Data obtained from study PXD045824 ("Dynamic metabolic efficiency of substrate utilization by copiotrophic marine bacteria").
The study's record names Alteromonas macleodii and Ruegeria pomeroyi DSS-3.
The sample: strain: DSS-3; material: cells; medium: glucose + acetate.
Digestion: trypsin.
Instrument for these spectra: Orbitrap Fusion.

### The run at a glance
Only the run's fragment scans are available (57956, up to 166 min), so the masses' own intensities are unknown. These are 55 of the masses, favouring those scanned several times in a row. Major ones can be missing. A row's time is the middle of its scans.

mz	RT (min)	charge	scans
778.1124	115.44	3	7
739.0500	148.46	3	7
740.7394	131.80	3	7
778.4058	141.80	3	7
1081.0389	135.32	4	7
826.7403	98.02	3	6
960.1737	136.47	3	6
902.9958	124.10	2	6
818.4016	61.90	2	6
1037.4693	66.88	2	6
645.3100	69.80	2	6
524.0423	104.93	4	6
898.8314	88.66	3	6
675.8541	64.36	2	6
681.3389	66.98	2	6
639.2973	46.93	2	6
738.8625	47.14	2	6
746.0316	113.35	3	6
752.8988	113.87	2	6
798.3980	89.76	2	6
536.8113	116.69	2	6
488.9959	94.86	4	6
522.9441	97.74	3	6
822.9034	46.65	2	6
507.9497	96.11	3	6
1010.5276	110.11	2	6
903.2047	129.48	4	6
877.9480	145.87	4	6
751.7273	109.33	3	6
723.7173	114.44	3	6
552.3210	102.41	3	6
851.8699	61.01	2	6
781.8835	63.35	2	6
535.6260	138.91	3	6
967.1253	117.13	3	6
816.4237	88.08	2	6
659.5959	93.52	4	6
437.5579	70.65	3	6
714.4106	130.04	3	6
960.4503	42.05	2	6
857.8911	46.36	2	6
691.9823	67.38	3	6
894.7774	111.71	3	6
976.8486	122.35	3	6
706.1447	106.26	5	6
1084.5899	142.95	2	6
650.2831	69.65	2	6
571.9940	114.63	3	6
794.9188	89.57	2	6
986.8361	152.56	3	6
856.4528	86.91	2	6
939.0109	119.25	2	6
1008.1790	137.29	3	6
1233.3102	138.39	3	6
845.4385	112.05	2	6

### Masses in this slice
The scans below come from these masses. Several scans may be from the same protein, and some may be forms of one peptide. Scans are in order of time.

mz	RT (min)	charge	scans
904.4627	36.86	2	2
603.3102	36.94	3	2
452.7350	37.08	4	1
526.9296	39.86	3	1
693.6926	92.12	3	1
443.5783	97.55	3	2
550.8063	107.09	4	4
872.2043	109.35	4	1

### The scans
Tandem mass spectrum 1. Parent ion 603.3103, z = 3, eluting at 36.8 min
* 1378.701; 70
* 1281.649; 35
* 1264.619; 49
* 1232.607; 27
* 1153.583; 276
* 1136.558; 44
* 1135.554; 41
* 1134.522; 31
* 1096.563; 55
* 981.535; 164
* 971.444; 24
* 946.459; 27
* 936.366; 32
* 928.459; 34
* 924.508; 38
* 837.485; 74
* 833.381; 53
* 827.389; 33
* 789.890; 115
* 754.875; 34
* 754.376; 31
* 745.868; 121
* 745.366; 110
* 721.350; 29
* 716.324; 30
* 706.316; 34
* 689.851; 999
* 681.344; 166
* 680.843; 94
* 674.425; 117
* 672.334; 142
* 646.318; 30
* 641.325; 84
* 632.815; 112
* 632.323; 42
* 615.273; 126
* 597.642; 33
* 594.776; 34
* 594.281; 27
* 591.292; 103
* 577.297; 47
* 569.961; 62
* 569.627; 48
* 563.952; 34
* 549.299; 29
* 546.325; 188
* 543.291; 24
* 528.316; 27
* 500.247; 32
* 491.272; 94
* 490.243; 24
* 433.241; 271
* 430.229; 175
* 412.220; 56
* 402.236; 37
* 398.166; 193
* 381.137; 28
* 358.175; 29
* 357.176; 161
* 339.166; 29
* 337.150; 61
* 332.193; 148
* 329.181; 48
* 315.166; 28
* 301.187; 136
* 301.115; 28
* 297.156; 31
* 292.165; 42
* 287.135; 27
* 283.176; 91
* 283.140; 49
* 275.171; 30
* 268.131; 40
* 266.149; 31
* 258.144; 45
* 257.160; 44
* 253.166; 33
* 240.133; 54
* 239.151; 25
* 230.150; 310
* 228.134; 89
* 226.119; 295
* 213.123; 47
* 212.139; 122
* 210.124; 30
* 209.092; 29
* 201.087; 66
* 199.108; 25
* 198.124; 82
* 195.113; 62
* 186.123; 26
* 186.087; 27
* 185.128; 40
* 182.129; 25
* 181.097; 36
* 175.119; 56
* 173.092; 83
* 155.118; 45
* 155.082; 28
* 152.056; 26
Best match: TKAEPQGDGSYKITGQK
Assignment confidence: firm, 99%
Runners-up: n/a
Annotated peaks:
689.851	y13(2+)
230.150	b2
226.119	internal PQ
1153.583	y11
433.241	y4
398.166	internal PQGD
546.325	y5
430.229	b4
681.344	y13-17(2+)
981.535	y9
332.193	y3
301.187	b3
212.139	b2-18
745.868	y14-18(2+) iso1
674.425	y6
789.890	y15(2+)
632.815	y12-17(2+)
745.366	y14-18(2+)
680.843	y13-18(2+)
491.272	y9(2+)
283.176	b3-18
641.325	y12(2+)
173.092	internal AE-28
198.124	internal PQ-28
837.485	y7
1378.701	y13
201.087	internal AE
569.961	y16(3+) iso1
412.220	b4-18
1096.563	y10
1264.619	y12-17
283.140	internal PQG
329.181	internal KAE
569.627	y16(3+)
213.123	b2-17
577.297	y11(2+)
258.144	y2-17
1136.558	y11-17
257.160	y2-18
632.323	y12-18(2+)
292.165	internal YK
924.508	y8
402.236	a4
1281.649	y12
754.875	y14(2+) iso1
827.389	b8
754.376	y14(2+)
275.171	y2
301.115	internal QGD
315.166	y3-17
528.316	y5-18
287.135	internal TGQ
186.087	internal QG
971.444	b10

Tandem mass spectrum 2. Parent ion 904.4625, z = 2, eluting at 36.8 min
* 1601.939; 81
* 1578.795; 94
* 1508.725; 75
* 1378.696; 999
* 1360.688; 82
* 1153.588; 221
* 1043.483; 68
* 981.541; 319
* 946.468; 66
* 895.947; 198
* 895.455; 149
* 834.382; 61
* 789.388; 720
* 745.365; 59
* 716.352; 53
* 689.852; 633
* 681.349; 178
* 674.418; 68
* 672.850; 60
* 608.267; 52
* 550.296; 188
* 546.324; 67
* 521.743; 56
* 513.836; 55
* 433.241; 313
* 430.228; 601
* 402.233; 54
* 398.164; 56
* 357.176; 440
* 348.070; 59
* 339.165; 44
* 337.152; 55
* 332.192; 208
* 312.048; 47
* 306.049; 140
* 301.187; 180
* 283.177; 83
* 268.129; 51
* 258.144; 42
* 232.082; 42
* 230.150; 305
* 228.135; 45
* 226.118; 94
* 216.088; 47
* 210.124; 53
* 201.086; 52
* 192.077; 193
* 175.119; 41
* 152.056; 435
Same neutral mass as scan 1, at another charge and at about the same time. The peaks in common include that scan's y3, y4, y5, y6, y9, y11, y13 and y13(2+).
Best match: TKAEPQGDGSYKITGQK
Assignment confidence: firm, 99%
Runners-up: n/a
Annotated peaks:
1378.696	y13
689.852	y13(2+)
430.228	b4
981.541	y9
433.241	y4
230.150	b2
1153.588	y11
332.192	y3
895.947	precursor-17(2+)
301.187	b3
895.455	precursor-18(2+)
226.118	internal PQ
283.177	b3-18
1360.688	y13-18
674.418	y6
546.324	y5
745.365	y14-18(2+)
398.164	internal PQGD
402.233	a4
201.086	internal AE
258.144	y2-17

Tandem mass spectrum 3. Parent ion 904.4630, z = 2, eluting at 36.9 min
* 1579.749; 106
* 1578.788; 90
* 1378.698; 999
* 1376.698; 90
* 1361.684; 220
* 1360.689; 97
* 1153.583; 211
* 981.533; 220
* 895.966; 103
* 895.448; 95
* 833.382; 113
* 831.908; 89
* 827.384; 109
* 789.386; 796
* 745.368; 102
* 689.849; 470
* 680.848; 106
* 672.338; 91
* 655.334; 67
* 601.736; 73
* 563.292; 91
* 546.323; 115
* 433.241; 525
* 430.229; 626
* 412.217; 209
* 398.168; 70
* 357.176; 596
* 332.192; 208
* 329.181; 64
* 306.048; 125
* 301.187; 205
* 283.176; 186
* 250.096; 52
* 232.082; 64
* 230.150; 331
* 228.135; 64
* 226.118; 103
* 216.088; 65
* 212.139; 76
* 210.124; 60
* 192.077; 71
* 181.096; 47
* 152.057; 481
The same precursor as scan 2 and at about the same time. Shared peaks include that scan's b4, y3, y4, y5, y9, y11, y13 and y13(2+).
Best match: TKAEPQGDGSYKITGQK
Assignment confidence: firm, 99%
Runners-up: n/a
Annotated peaks:
1378.698	y13
430.229	b4
433.241	y4
689.849	y13(2+)
230.150	b2
981.533	y9
1153.583	y11
412.217	b4-18
332.192	y3
301.187	b3
283.176	b3-18
546.323	y5
827.384	b8
680.848	y13-18(2+)
226.118	internal PQ
745.368	y14-18(2+)
1360.689	y13-18
895.448	precursor-18(2+)
1578.788	y15
212.139	b2-18
398.168	internal PQGD
655.334	b6
329.181	internal KAE

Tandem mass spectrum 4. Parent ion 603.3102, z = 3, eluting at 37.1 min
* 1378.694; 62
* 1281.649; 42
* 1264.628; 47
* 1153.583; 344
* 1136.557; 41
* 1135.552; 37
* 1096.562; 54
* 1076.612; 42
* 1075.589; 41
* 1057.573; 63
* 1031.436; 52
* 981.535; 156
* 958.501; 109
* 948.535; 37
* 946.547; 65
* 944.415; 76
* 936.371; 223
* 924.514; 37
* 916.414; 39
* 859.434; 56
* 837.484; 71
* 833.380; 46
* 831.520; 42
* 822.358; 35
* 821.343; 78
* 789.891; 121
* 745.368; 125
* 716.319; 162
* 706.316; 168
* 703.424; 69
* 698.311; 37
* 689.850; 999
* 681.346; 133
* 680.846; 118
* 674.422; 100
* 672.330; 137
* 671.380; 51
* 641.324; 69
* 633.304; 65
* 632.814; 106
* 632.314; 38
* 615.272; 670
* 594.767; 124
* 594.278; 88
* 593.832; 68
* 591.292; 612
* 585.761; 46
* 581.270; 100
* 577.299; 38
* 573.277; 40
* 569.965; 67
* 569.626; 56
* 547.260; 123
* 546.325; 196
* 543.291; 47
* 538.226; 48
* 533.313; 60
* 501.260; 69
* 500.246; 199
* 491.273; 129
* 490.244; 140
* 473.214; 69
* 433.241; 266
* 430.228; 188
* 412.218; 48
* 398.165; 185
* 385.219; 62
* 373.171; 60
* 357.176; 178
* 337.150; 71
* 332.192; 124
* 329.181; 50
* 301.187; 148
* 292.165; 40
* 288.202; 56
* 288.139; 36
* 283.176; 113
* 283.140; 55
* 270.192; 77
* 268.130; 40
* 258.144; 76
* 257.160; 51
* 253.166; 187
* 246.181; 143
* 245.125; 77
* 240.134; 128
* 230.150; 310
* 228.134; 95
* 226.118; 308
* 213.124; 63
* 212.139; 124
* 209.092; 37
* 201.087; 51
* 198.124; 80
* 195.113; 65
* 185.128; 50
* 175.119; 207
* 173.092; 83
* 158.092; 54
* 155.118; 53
The same precursor as scan 1 and at about the same time. The peaks in common include scan 1's y11, y11(2+), y12, y12(2+), y13, y13(2+), y15(2+) and y16(3+).
Best match: TKAEPQGDGSYKITGQK
Assignment confidence: firm, 99%
Runners-up: n/a
Annotated peaks:
689.850	y13(2+)
1153.583	y11
230.150	b2
433.241	y4
546.325	y5
430.228	b4
398.165	internal PQGD
981.535	y9
301.187	b3
681.346	y13-18(2+) iso1
491.273	y9(2+)
745.368	y14-18(2+)
332.192	y3
212.139	b2-18
789.891	y15(2+)
680.846	y13-18(2+)
283.176	b3-18
632.814	y12-17(2+)
674.422	y6
258.144	y2-17
837.484	y7
641.324	y12(2+)
569.965	y16(3+) iso1
213.124	b2-17
1378.694	y13
569.626	y16(3+)
283.140	internal PQG
1096.562	y10
257.160	y2-18
329.181	internal KAE
412.218	b4-18
1281.649	y12
1136.557	y11-17
577.299	y11(2+)
632.314	y12-18(2+)
924.514	y8

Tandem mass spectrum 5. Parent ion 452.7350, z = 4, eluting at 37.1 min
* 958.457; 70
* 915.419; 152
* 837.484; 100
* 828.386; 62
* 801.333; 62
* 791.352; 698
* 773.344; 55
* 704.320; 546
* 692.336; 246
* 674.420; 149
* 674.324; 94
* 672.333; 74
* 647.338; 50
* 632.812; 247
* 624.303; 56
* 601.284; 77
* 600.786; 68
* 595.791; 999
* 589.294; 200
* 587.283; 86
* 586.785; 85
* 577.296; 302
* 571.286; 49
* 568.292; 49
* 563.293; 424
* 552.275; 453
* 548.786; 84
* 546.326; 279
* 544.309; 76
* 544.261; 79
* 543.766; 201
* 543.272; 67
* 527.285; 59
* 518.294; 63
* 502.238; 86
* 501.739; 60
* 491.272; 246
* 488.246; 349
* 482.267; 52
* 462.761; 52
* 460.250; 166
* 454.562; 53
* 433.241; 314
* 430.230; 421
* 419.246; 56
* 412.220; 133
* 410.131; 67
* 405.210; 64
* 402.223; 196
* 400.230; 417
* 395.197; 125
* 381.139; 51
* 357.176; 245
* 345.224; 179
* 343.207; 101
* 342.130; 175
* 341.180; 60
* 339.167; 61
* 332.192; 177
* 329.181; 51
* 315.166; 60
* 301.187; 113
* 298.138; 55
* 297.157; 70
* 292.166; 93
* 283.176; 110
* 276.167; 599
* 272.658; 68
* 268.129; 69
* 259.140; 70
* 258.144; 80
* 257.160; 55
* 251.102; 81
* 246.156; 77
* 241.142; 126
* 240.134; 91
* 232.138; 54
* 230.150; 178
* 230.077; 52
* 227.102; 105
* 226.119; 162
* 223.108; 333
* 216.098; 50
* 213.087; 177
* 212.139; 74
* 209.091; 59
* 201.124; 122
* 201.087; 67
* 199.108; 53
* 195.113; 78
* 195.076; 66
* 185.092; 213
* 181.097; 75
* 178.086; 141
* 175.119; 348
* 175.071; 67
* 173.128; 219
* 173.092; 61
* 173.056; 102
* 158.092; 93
The same neutral mass as scan 2, in a different charge state and at about the same time. Recurring here: that scan's b2, b3, b4, y3, y4, y5 and y6.
Best match: TKAEPQGDGSYKITGQK
Assignment confidence: firm, 99%
Runners-up: n/a
Annotated peaks:
430.230	b4
433.241	y4
577.296	y11(2+)
546.326	y5
632.812	y12-17(2+)
491.272	y9(2+)
230.150	b2
332.192	y3
674.420	y6
412.220	b4-18
301.187	b3
283.176	b3-18
837.484	y7
548.786	y10(2+)
258.144	y2-17
212.139	b2-18
315.166	y3-17
527.285	b5
419.246	y7(2+)
257.160	y2-18
298.138	internal AEP
482.267	y9-18(2+)
230.077	internal GDG
462.761	y8(2+)
329.181	internal KAE
568.292	y11-18(2+)

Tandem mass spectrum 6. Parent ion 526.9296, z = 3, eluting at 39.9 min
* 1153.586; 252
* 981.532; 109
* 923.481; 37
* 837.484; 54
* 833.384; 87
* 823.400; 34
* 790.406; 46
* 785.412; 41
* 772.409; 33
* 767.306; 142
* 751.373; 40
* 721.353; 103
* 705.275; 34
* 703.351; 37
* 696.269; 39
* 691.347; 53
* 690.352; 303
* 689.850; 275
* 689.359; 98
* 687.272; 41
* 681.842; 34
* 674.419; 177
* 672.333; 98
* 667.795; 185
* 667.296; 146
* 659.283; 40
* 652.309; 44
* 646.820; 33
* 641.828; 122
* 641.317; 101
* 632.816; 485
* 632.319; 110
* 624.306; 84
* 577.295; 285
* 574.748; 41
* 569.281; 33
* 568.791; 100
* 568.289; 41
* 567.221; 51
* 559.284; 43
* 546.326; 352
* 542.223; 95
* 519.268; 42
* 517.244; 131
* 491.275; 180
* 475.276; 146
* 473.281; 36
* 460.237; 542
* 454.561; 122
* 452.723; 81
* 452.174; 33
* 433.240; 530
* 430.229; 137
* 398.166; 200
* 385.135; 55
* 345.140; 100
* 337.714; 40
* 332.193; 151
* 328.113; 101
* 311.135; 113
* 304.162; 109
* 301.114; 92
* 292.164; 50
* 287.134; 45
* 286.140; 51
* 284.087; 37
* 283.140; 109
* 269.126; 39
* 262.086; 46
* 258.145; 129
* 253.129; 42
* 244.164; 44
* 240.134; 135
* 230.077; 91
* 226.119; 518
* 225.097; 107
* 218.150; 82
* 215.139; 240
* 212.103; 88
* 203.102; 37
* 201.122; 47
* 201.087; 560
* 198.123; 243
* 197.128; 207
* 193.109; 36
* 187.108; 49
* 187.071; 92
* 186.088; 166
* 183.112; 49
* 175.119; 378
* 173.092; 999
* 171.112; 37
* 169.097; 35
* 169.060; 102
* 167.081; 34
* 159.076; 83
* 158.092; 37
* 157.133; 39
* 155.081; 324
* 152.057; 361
Against scan 4, the neutral mass is about 229.14 Da lighter. The peaks in common include that scan's y5, y6, y7, y9, y9(2+), y11, y11(2+) and y13(2+). Shifted by that mass: that scan's b4 to 201.087 (b2 here).
Best match: AEPQGDGSYKITGQK
Assignment confidence: firm, 99%
Runners-up: n/a
Annotated peaks:
173.092	a2
201.087	b2
460.237	y13(3+)
433.240	y4
632.816	y12-17(2+)
546.326	y5
690.352	y13(2+) iso1
577.295	y11(2+)
689.850	y13(2+)
1153.586	y11
398.166	internal PQGD
491.275	y9(2+)
674.419	y6
332.193	y3
258.145	y2-17
632.319	y12-18(2+)
981.532	y9
283.140	internal PQG
542.223	internal PQGDGS
301.114	internal QGD
230.077	internal GDG
837.484	y7
287.134	internal TGQ
568.289	y11-18(2+)
337.714	y6(2+)
269.126	internal TGQ-18

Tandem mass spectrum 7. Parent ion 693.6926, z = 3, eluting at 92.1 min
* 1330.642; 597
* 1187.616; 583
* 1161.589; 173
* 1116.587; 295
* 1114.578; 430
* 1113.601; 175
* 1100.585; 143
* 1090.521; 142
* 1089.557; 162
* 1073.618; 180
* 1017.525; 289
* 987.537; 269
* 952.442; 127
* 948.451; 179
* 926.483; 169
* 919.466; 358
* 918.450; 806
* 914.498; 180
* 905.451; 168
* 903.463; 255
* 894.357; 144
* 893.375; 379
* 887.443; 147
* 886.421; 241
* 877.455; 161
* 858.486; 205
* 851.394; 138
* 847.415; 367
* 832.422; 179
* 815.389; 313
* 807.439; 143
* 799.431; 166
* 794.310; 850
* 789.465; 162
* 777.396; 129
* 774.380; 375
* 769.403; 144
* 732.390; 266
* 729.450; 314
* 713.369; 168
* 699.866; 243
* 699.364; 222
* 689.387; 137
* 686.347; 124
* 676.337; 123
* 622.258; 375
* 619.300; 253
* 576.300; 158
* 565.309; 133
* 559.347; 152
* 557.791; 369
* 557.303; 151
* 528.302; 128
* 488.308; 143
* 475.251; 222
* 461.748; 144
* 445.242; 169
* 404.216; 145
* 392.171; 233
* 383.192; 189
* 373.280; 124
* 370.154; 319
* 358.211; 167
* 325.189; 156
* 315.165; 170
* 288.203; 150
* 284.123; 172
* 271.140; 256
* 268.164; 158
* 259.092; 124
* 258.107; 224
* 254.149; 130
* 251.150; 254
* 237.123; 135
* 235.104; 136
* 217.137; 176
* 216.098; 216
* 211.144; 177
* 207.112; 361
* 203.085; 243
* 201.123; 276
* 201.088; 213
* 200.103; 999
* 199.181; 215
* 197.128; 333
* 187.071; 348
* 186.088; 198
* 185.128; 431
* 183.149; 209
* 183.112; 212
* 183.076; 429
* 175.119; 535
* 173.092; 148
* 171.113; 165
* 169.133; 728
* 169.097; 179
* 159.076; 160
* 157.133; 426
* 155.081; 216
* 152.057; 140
Best match: IATNVLHPLNIVGDTEGC(cam)R
Assignment confidence: good, 90%
Runners-up: n/a
Annotated peaks:
794.310	y7
1330.642	y12
175.119	y1
185.128	b2
157.133	a2
893.375	y8
622.258	y5
392.171	y3
383.192	b4-17
1073.618	b10
268.164	b3-18
528.302	b10-18(2+)
Probable co-eluting peptide: AQAEEEGIADILK, charge 2, m/z 693.86; its peaks: b2 200.103, b3 271.140, y3 373.280, y4 488.308, y5 559.347, y7 729.450, y9 987.537, y11 1187.616

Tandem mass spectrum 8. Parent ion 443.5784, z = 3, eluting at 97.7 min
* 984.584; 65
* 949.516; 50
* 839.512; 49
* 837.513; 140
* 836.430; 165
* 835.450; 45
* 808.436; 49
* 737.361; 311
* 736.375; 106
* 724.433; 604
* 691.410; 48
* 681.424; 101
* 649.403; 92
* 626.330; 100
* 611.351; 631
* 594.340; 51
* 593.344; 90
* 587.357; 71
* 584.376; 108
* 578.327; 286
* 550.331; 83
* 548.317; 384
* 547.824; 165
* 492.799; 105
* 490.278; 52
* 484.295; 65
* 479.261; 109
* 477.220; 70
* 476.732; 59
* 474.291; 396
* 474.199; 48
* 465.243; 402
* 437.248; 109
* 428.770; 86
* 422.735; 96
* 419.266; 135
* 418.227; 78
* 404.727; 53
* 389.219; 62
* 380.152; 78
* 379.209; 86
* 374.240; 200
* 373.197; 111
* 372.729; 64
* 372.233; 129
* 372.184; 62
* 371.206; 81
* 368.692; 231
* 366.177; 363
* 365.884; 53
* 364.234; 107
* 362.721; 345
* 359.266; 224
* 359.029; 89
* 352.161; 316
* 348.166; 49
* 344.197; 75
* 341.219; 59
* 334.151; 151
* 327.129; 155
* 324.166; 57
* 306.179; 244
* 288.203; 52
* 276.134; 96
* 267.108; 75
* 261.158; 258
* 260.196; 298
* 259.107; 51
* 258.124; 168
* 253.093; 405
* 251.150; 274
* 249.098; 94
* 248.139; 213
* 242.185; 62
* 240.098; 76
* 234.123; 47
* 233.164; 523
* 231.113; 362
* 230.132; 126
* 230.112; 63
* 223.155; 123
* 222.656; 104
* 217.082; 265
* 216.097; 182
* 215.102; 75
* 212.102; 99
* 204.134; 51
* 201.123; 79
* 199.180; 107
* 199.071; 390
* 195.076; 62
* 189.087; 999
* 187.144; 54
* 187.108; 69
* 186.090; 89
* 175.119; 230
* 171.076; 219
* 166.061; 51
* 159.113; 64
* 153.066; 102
Best match: DTQFILHDVLK
Assignment confidence: firm, 99%
Runners-up: n/a
Annotated peaks:
189.087	a2
611.351	y5
724.433	y6
465.243	internal LHDV
474.291	y4
199.071	b2-18
548.317	y9-17(2+)
366.177	internal LHD
362.721	y6(2+)
352.161	internal HDV
260.196	y2
217.082	b2
306.179	y5(2+)
359.266	y3
547.824	y9-18(2+)
327.129	b3-18
837.513	y7
419.266	y7(2+)
479.261	internal ILHD
364.234	internal ILH
492.799	y8(2+)
593.344	y5-18
477.220	b8-17(2+)
984.584	y8
389.219	internal QFI
242.185	y2-18
476.732	b8-18(2+)
474.199	b4-18
Probable co-eluting peptide: LTLHLAPPILGGK, charge 3, m/z 443.95; its peaks: y2 204.134, y3 261.158, y4 374.240, y6 584.376, b6 649.403, y7 681.424

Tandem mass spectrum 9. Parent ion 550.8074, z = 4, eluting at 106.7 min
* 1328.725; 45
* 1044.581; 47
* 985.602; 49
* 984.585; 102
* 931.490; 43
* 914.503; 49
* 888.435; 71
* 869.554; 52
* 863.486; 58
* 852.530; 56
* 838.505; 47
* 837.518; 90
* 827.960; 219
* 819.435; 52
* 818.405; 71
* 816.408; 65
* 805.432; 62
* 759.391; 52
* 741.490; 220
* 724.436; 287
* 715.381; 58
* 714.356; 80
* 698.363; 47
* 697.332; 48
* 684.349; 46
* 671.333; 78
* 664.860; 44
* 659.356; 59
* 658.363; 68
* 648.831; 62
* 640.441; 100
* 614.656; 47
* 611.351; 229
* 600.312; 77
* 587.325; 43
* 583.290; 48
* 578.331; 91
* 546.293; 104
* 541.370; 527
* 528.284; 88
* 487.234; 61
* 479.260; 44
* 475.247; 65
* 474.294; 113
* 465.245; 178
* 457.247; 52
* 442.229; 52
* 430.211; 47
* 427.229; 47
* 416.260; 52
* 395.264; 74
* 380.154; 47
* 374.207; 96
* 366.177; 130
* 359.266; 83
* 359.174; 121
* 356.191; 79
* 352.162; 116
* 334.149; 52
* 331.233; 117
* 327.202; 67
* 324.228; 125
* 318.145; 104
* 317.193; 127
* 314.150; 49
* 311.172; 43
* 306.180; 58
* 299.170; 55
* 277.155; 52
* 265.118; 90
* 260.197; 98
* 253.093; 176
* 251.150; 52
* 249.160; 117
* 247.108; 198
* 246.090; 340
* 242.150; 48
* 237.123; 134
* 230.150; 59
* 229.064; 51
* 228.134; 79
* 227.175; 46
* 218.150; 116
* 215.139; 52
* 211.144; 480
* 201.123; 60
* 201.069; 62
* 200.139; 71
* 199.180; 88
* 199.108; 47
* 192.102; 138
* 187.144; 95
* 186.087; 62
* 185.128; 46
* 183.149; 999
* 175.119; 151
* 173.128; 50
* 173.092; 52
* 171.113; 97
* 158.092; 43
Against scan 8, this peptide measures about 871.49 Da heavier. The peaks in common include scan 8's y2, y3, y4, y5, y5(2+), y6, y7 and y8.
Best match: PIYTAPTKDTQFILHDVLK
Assignment confidence: firm, 99%
Runners-up: n/a
Annotated peaks:
183.149	a2
211.144	b2
724.436	y6
611.351	y5
827.960	y14(2+)
465.245	internal LHDV
366.177	internal LHD
352.162	internal HDV
474.294	y4
546.293	b5
984.585	y8
260.197	y2
374.207	b3
837.518	y7
528.284	b5-18
359.266	y3
671.333	internal PTKDTQ
327.202	internal PTK
306.180	y5(2+)
863.486	y15(2+)
442.229	internal PTKD
457.247	b4-18
242.150	y6(3+)
614.656	b16(3+)
1328.725	y11
664.860	y11(2+)
479.260	internal ILHD

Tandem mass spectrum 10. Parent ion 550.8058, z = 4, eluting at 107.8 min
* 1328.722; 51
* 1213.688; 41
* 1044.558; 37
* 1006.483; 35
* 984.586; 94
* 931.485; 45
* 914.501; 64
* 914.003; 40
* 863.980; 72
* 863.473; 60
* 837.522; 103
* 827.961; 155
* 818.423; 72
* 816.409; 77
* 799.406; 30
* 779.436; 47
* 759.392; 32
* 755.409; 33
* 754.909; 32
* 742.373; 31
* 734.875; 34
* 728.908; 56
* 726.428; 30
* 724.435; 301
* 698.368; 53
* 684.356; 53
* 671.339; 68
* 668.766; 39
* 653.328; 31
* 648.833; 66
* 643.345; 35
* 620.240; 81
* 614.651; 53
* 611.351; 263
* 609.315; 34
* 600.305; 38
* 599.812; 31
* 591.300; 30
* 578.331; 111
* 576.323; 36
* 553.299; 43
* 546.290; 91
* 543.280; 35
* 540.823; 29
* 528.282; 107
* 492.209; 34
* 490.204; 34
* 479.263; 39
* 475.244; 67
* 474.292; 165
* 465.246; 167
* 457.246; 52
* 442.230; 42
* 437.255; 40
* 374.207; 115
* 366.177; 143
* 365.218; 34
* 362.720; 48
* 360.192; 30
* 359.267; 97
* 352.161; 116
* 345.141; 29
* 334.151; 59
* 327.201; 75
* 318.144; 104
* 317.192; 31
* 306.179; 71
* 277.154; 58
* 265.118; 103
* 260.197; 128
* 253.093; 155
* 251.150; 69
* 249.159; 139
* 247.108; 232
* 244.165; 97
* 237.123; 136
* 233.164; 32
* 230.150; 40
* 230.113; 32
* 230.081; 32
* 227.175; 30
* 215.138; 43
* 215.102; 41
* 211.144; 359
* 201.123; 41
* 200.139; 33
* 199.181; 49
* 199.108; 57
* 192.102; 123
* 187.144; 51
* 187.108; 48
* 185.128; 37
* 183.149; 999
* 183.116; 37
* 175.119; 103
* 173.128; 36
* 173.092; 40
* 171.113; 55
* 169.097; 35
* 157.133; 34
Same precursor as scan 9. The peaks in common include that scan's y5, y5(2+), y6, y7, y8, y11, y14(2+) and y15(2+).
Best match: PIYTAPTKDTQFILHDVLK
Assignment confidence: firm, 99%
Runners-up: n/a
Annotated peaks:
183.149	a2
211.144	b2
724.435	y6
611.351	y5
247.108	internal YT-18
465.246	internal LHDV
474.292	y4
253.093	internal HD
827.961	y14(2+)
366.177	internal LHD
249.159	internal IY-28
237.123	internal YT-28
260.197	y2
352.161	internal HDV
374.207	b3
528.282	b5-18
265.118	internal YT
837.522	y7
359.267	y3
984.586	y8
546.290	b5
327.201	internal PTK
863.980	y15(2+) iso1
306.179	y5(2+)
251.150	internal LH
671.339	internal PTKDTQ
914.501	y16(2+) iso1
863.473	y15(2+)
277.154	internal IY
199.108	internal PT
728.908	y12(2+)
171.113	internal PT-28
614.651	b16(3+)
457.246	b4-18
1328.722	y11
199.181	internal IL-28
362.720	y6(2+)
187.108	internal DV-28
779.436	y13(2+)
442.230	internal PTKD
1213.688	y10
215.102	internal DV
230.150	internal TK
914.003	y16(2+)
173.092	internal TA
479.263	internal ILHD
600.305	b11-17(2+)
543.280	internal PTKDT
169.097	internal AP
643.345	b6
492.209	internal DTQF
230.113	internal TQ
599.812	b11-18(2+)
227.175	internal IL
345.141	internal DTQ

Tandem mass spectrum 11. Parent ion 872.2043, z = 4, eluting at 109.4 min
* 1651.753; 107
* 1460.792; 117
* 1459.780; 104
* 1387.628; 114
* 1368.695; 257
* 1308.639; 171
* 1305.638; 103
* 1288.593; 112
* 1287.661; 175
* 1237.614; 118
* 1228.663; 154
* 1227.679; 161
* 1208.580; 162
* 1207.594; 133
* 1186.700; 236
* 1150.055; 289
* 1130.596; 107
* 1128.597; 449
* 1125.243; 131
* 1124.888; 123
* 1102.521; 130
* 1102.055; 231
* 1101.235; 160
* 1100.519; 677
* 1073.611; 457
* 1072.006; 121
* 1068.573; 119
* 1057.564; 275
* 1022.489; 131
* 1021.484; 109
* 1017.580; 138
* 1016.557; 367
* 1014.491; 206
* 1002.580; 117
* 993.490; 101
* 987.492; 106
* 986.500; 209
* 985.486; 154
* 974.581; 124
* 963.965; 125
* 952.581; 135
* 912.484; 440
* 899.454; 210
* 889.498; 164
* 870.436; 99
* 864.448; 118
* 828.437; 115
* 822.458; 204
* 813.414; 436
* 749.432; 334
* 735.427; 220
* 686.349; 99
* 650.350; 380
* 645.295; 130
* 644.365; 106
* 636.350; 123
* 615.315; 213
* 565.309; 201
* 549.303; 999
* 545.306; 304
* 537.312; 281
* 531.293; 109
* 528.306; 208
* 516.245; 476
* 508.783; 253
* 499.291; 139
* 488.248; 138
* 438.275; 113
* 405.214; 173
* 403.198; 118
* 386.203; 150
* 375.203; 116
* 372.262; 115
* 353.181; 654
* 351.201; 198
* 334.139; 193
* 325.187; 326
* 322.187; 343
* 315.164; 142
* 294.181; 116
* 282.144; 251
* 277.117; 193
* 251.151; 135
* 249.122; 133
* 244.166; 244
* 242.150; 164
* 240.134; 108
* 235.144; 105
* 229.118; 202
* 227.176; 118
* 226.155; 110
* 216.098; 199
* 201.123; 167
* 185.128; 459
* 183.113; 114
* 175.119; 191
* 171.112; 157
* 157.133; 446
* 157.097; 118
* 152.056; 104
Best match: IATNVLHPLNIVGDTEGC(cam)RLENGVVYTPTGFK with an M+1 precursor
Assignment confidence: firm, 99%
Runners-up: n/a
Annotated peaks:
549.303	y5
1100.519	y20(2+)
185.128	b2
1073.611	b10
157.133	a2
912.484	y8
813.414	y7
650.350	y6
749.432	b7
325.187	internal PLN
1150.055	y21(2+)
537.312	b10(2+)
1368.695	y25(2+)
1186.700	b11
899.454	y16(2+)
528.306	b10-18(2+)
1014.491	y18(2+)
351.201	y3
386.203	internal ATNV
315.164	internal TNV
499.291	b5
963.965	y17(2+)
1072.006	y19(2+)
1068.573	y10
403.198	internal PTGF
1237.614	b23(2+)
864.448	b17-17(2+)
294.181	y2
531.293	y5-18

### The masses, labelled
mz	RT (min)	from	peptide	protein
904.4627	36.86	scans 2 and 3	TKAEPQGDGSYKITGQK	3-methylmercaptopropionyl-CoA dehydrogenase (Q5LPD3)
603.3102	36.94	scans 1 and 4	TKAEPQGDGSYKITGQK	3-methylmercaptopropionyl-CoA dehydrogenase (Q5LPD3)
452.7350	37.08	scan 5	TKAEPQGDGSYKITGQK	3-methylmercaptopropionyl-CoA dehydrogenase (Q5LPD3)
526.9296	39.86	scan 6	AEPQGDGSYKITGQK	3-methylmercaptopropionyl-CoA dehydrogenase (Q5LPD3)
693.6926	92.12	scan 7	IATNVLHPLNIVGDTEGC(cam)R	3-methylmercaptopropionyl-CoA dehydrogenase (Q5LPD3)
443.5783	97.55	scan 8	DTQFILHDVLK	3-methylmercaptopropionyl-CoA dehydrogenase (Q5LPD3)
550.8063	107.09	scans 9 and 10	PIYTAPTKDTQFILHDVLK	3-methylmercaptopropionyl-CoA dehydrogenase (Q5LPD3)
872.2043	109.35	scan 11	IATNVLHPLNIVGDTEGC(cam)RLENGVVYTPTGFK with an M+1 precursor	3-methylmercaptopropionyl-CoA dehydrogenase (Q5LPD3)

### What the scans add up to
- Scans 1, 2, 3, 4, 5, 6, 7, 8, 9, 10 and 11: 6 peptides of 3-methylmercaptopropionyl-CoA dehydrogenase (SPO2915, Q5LPD3). These scans cover residues 2-20, 47-78 and 177-193 of its 593 residues.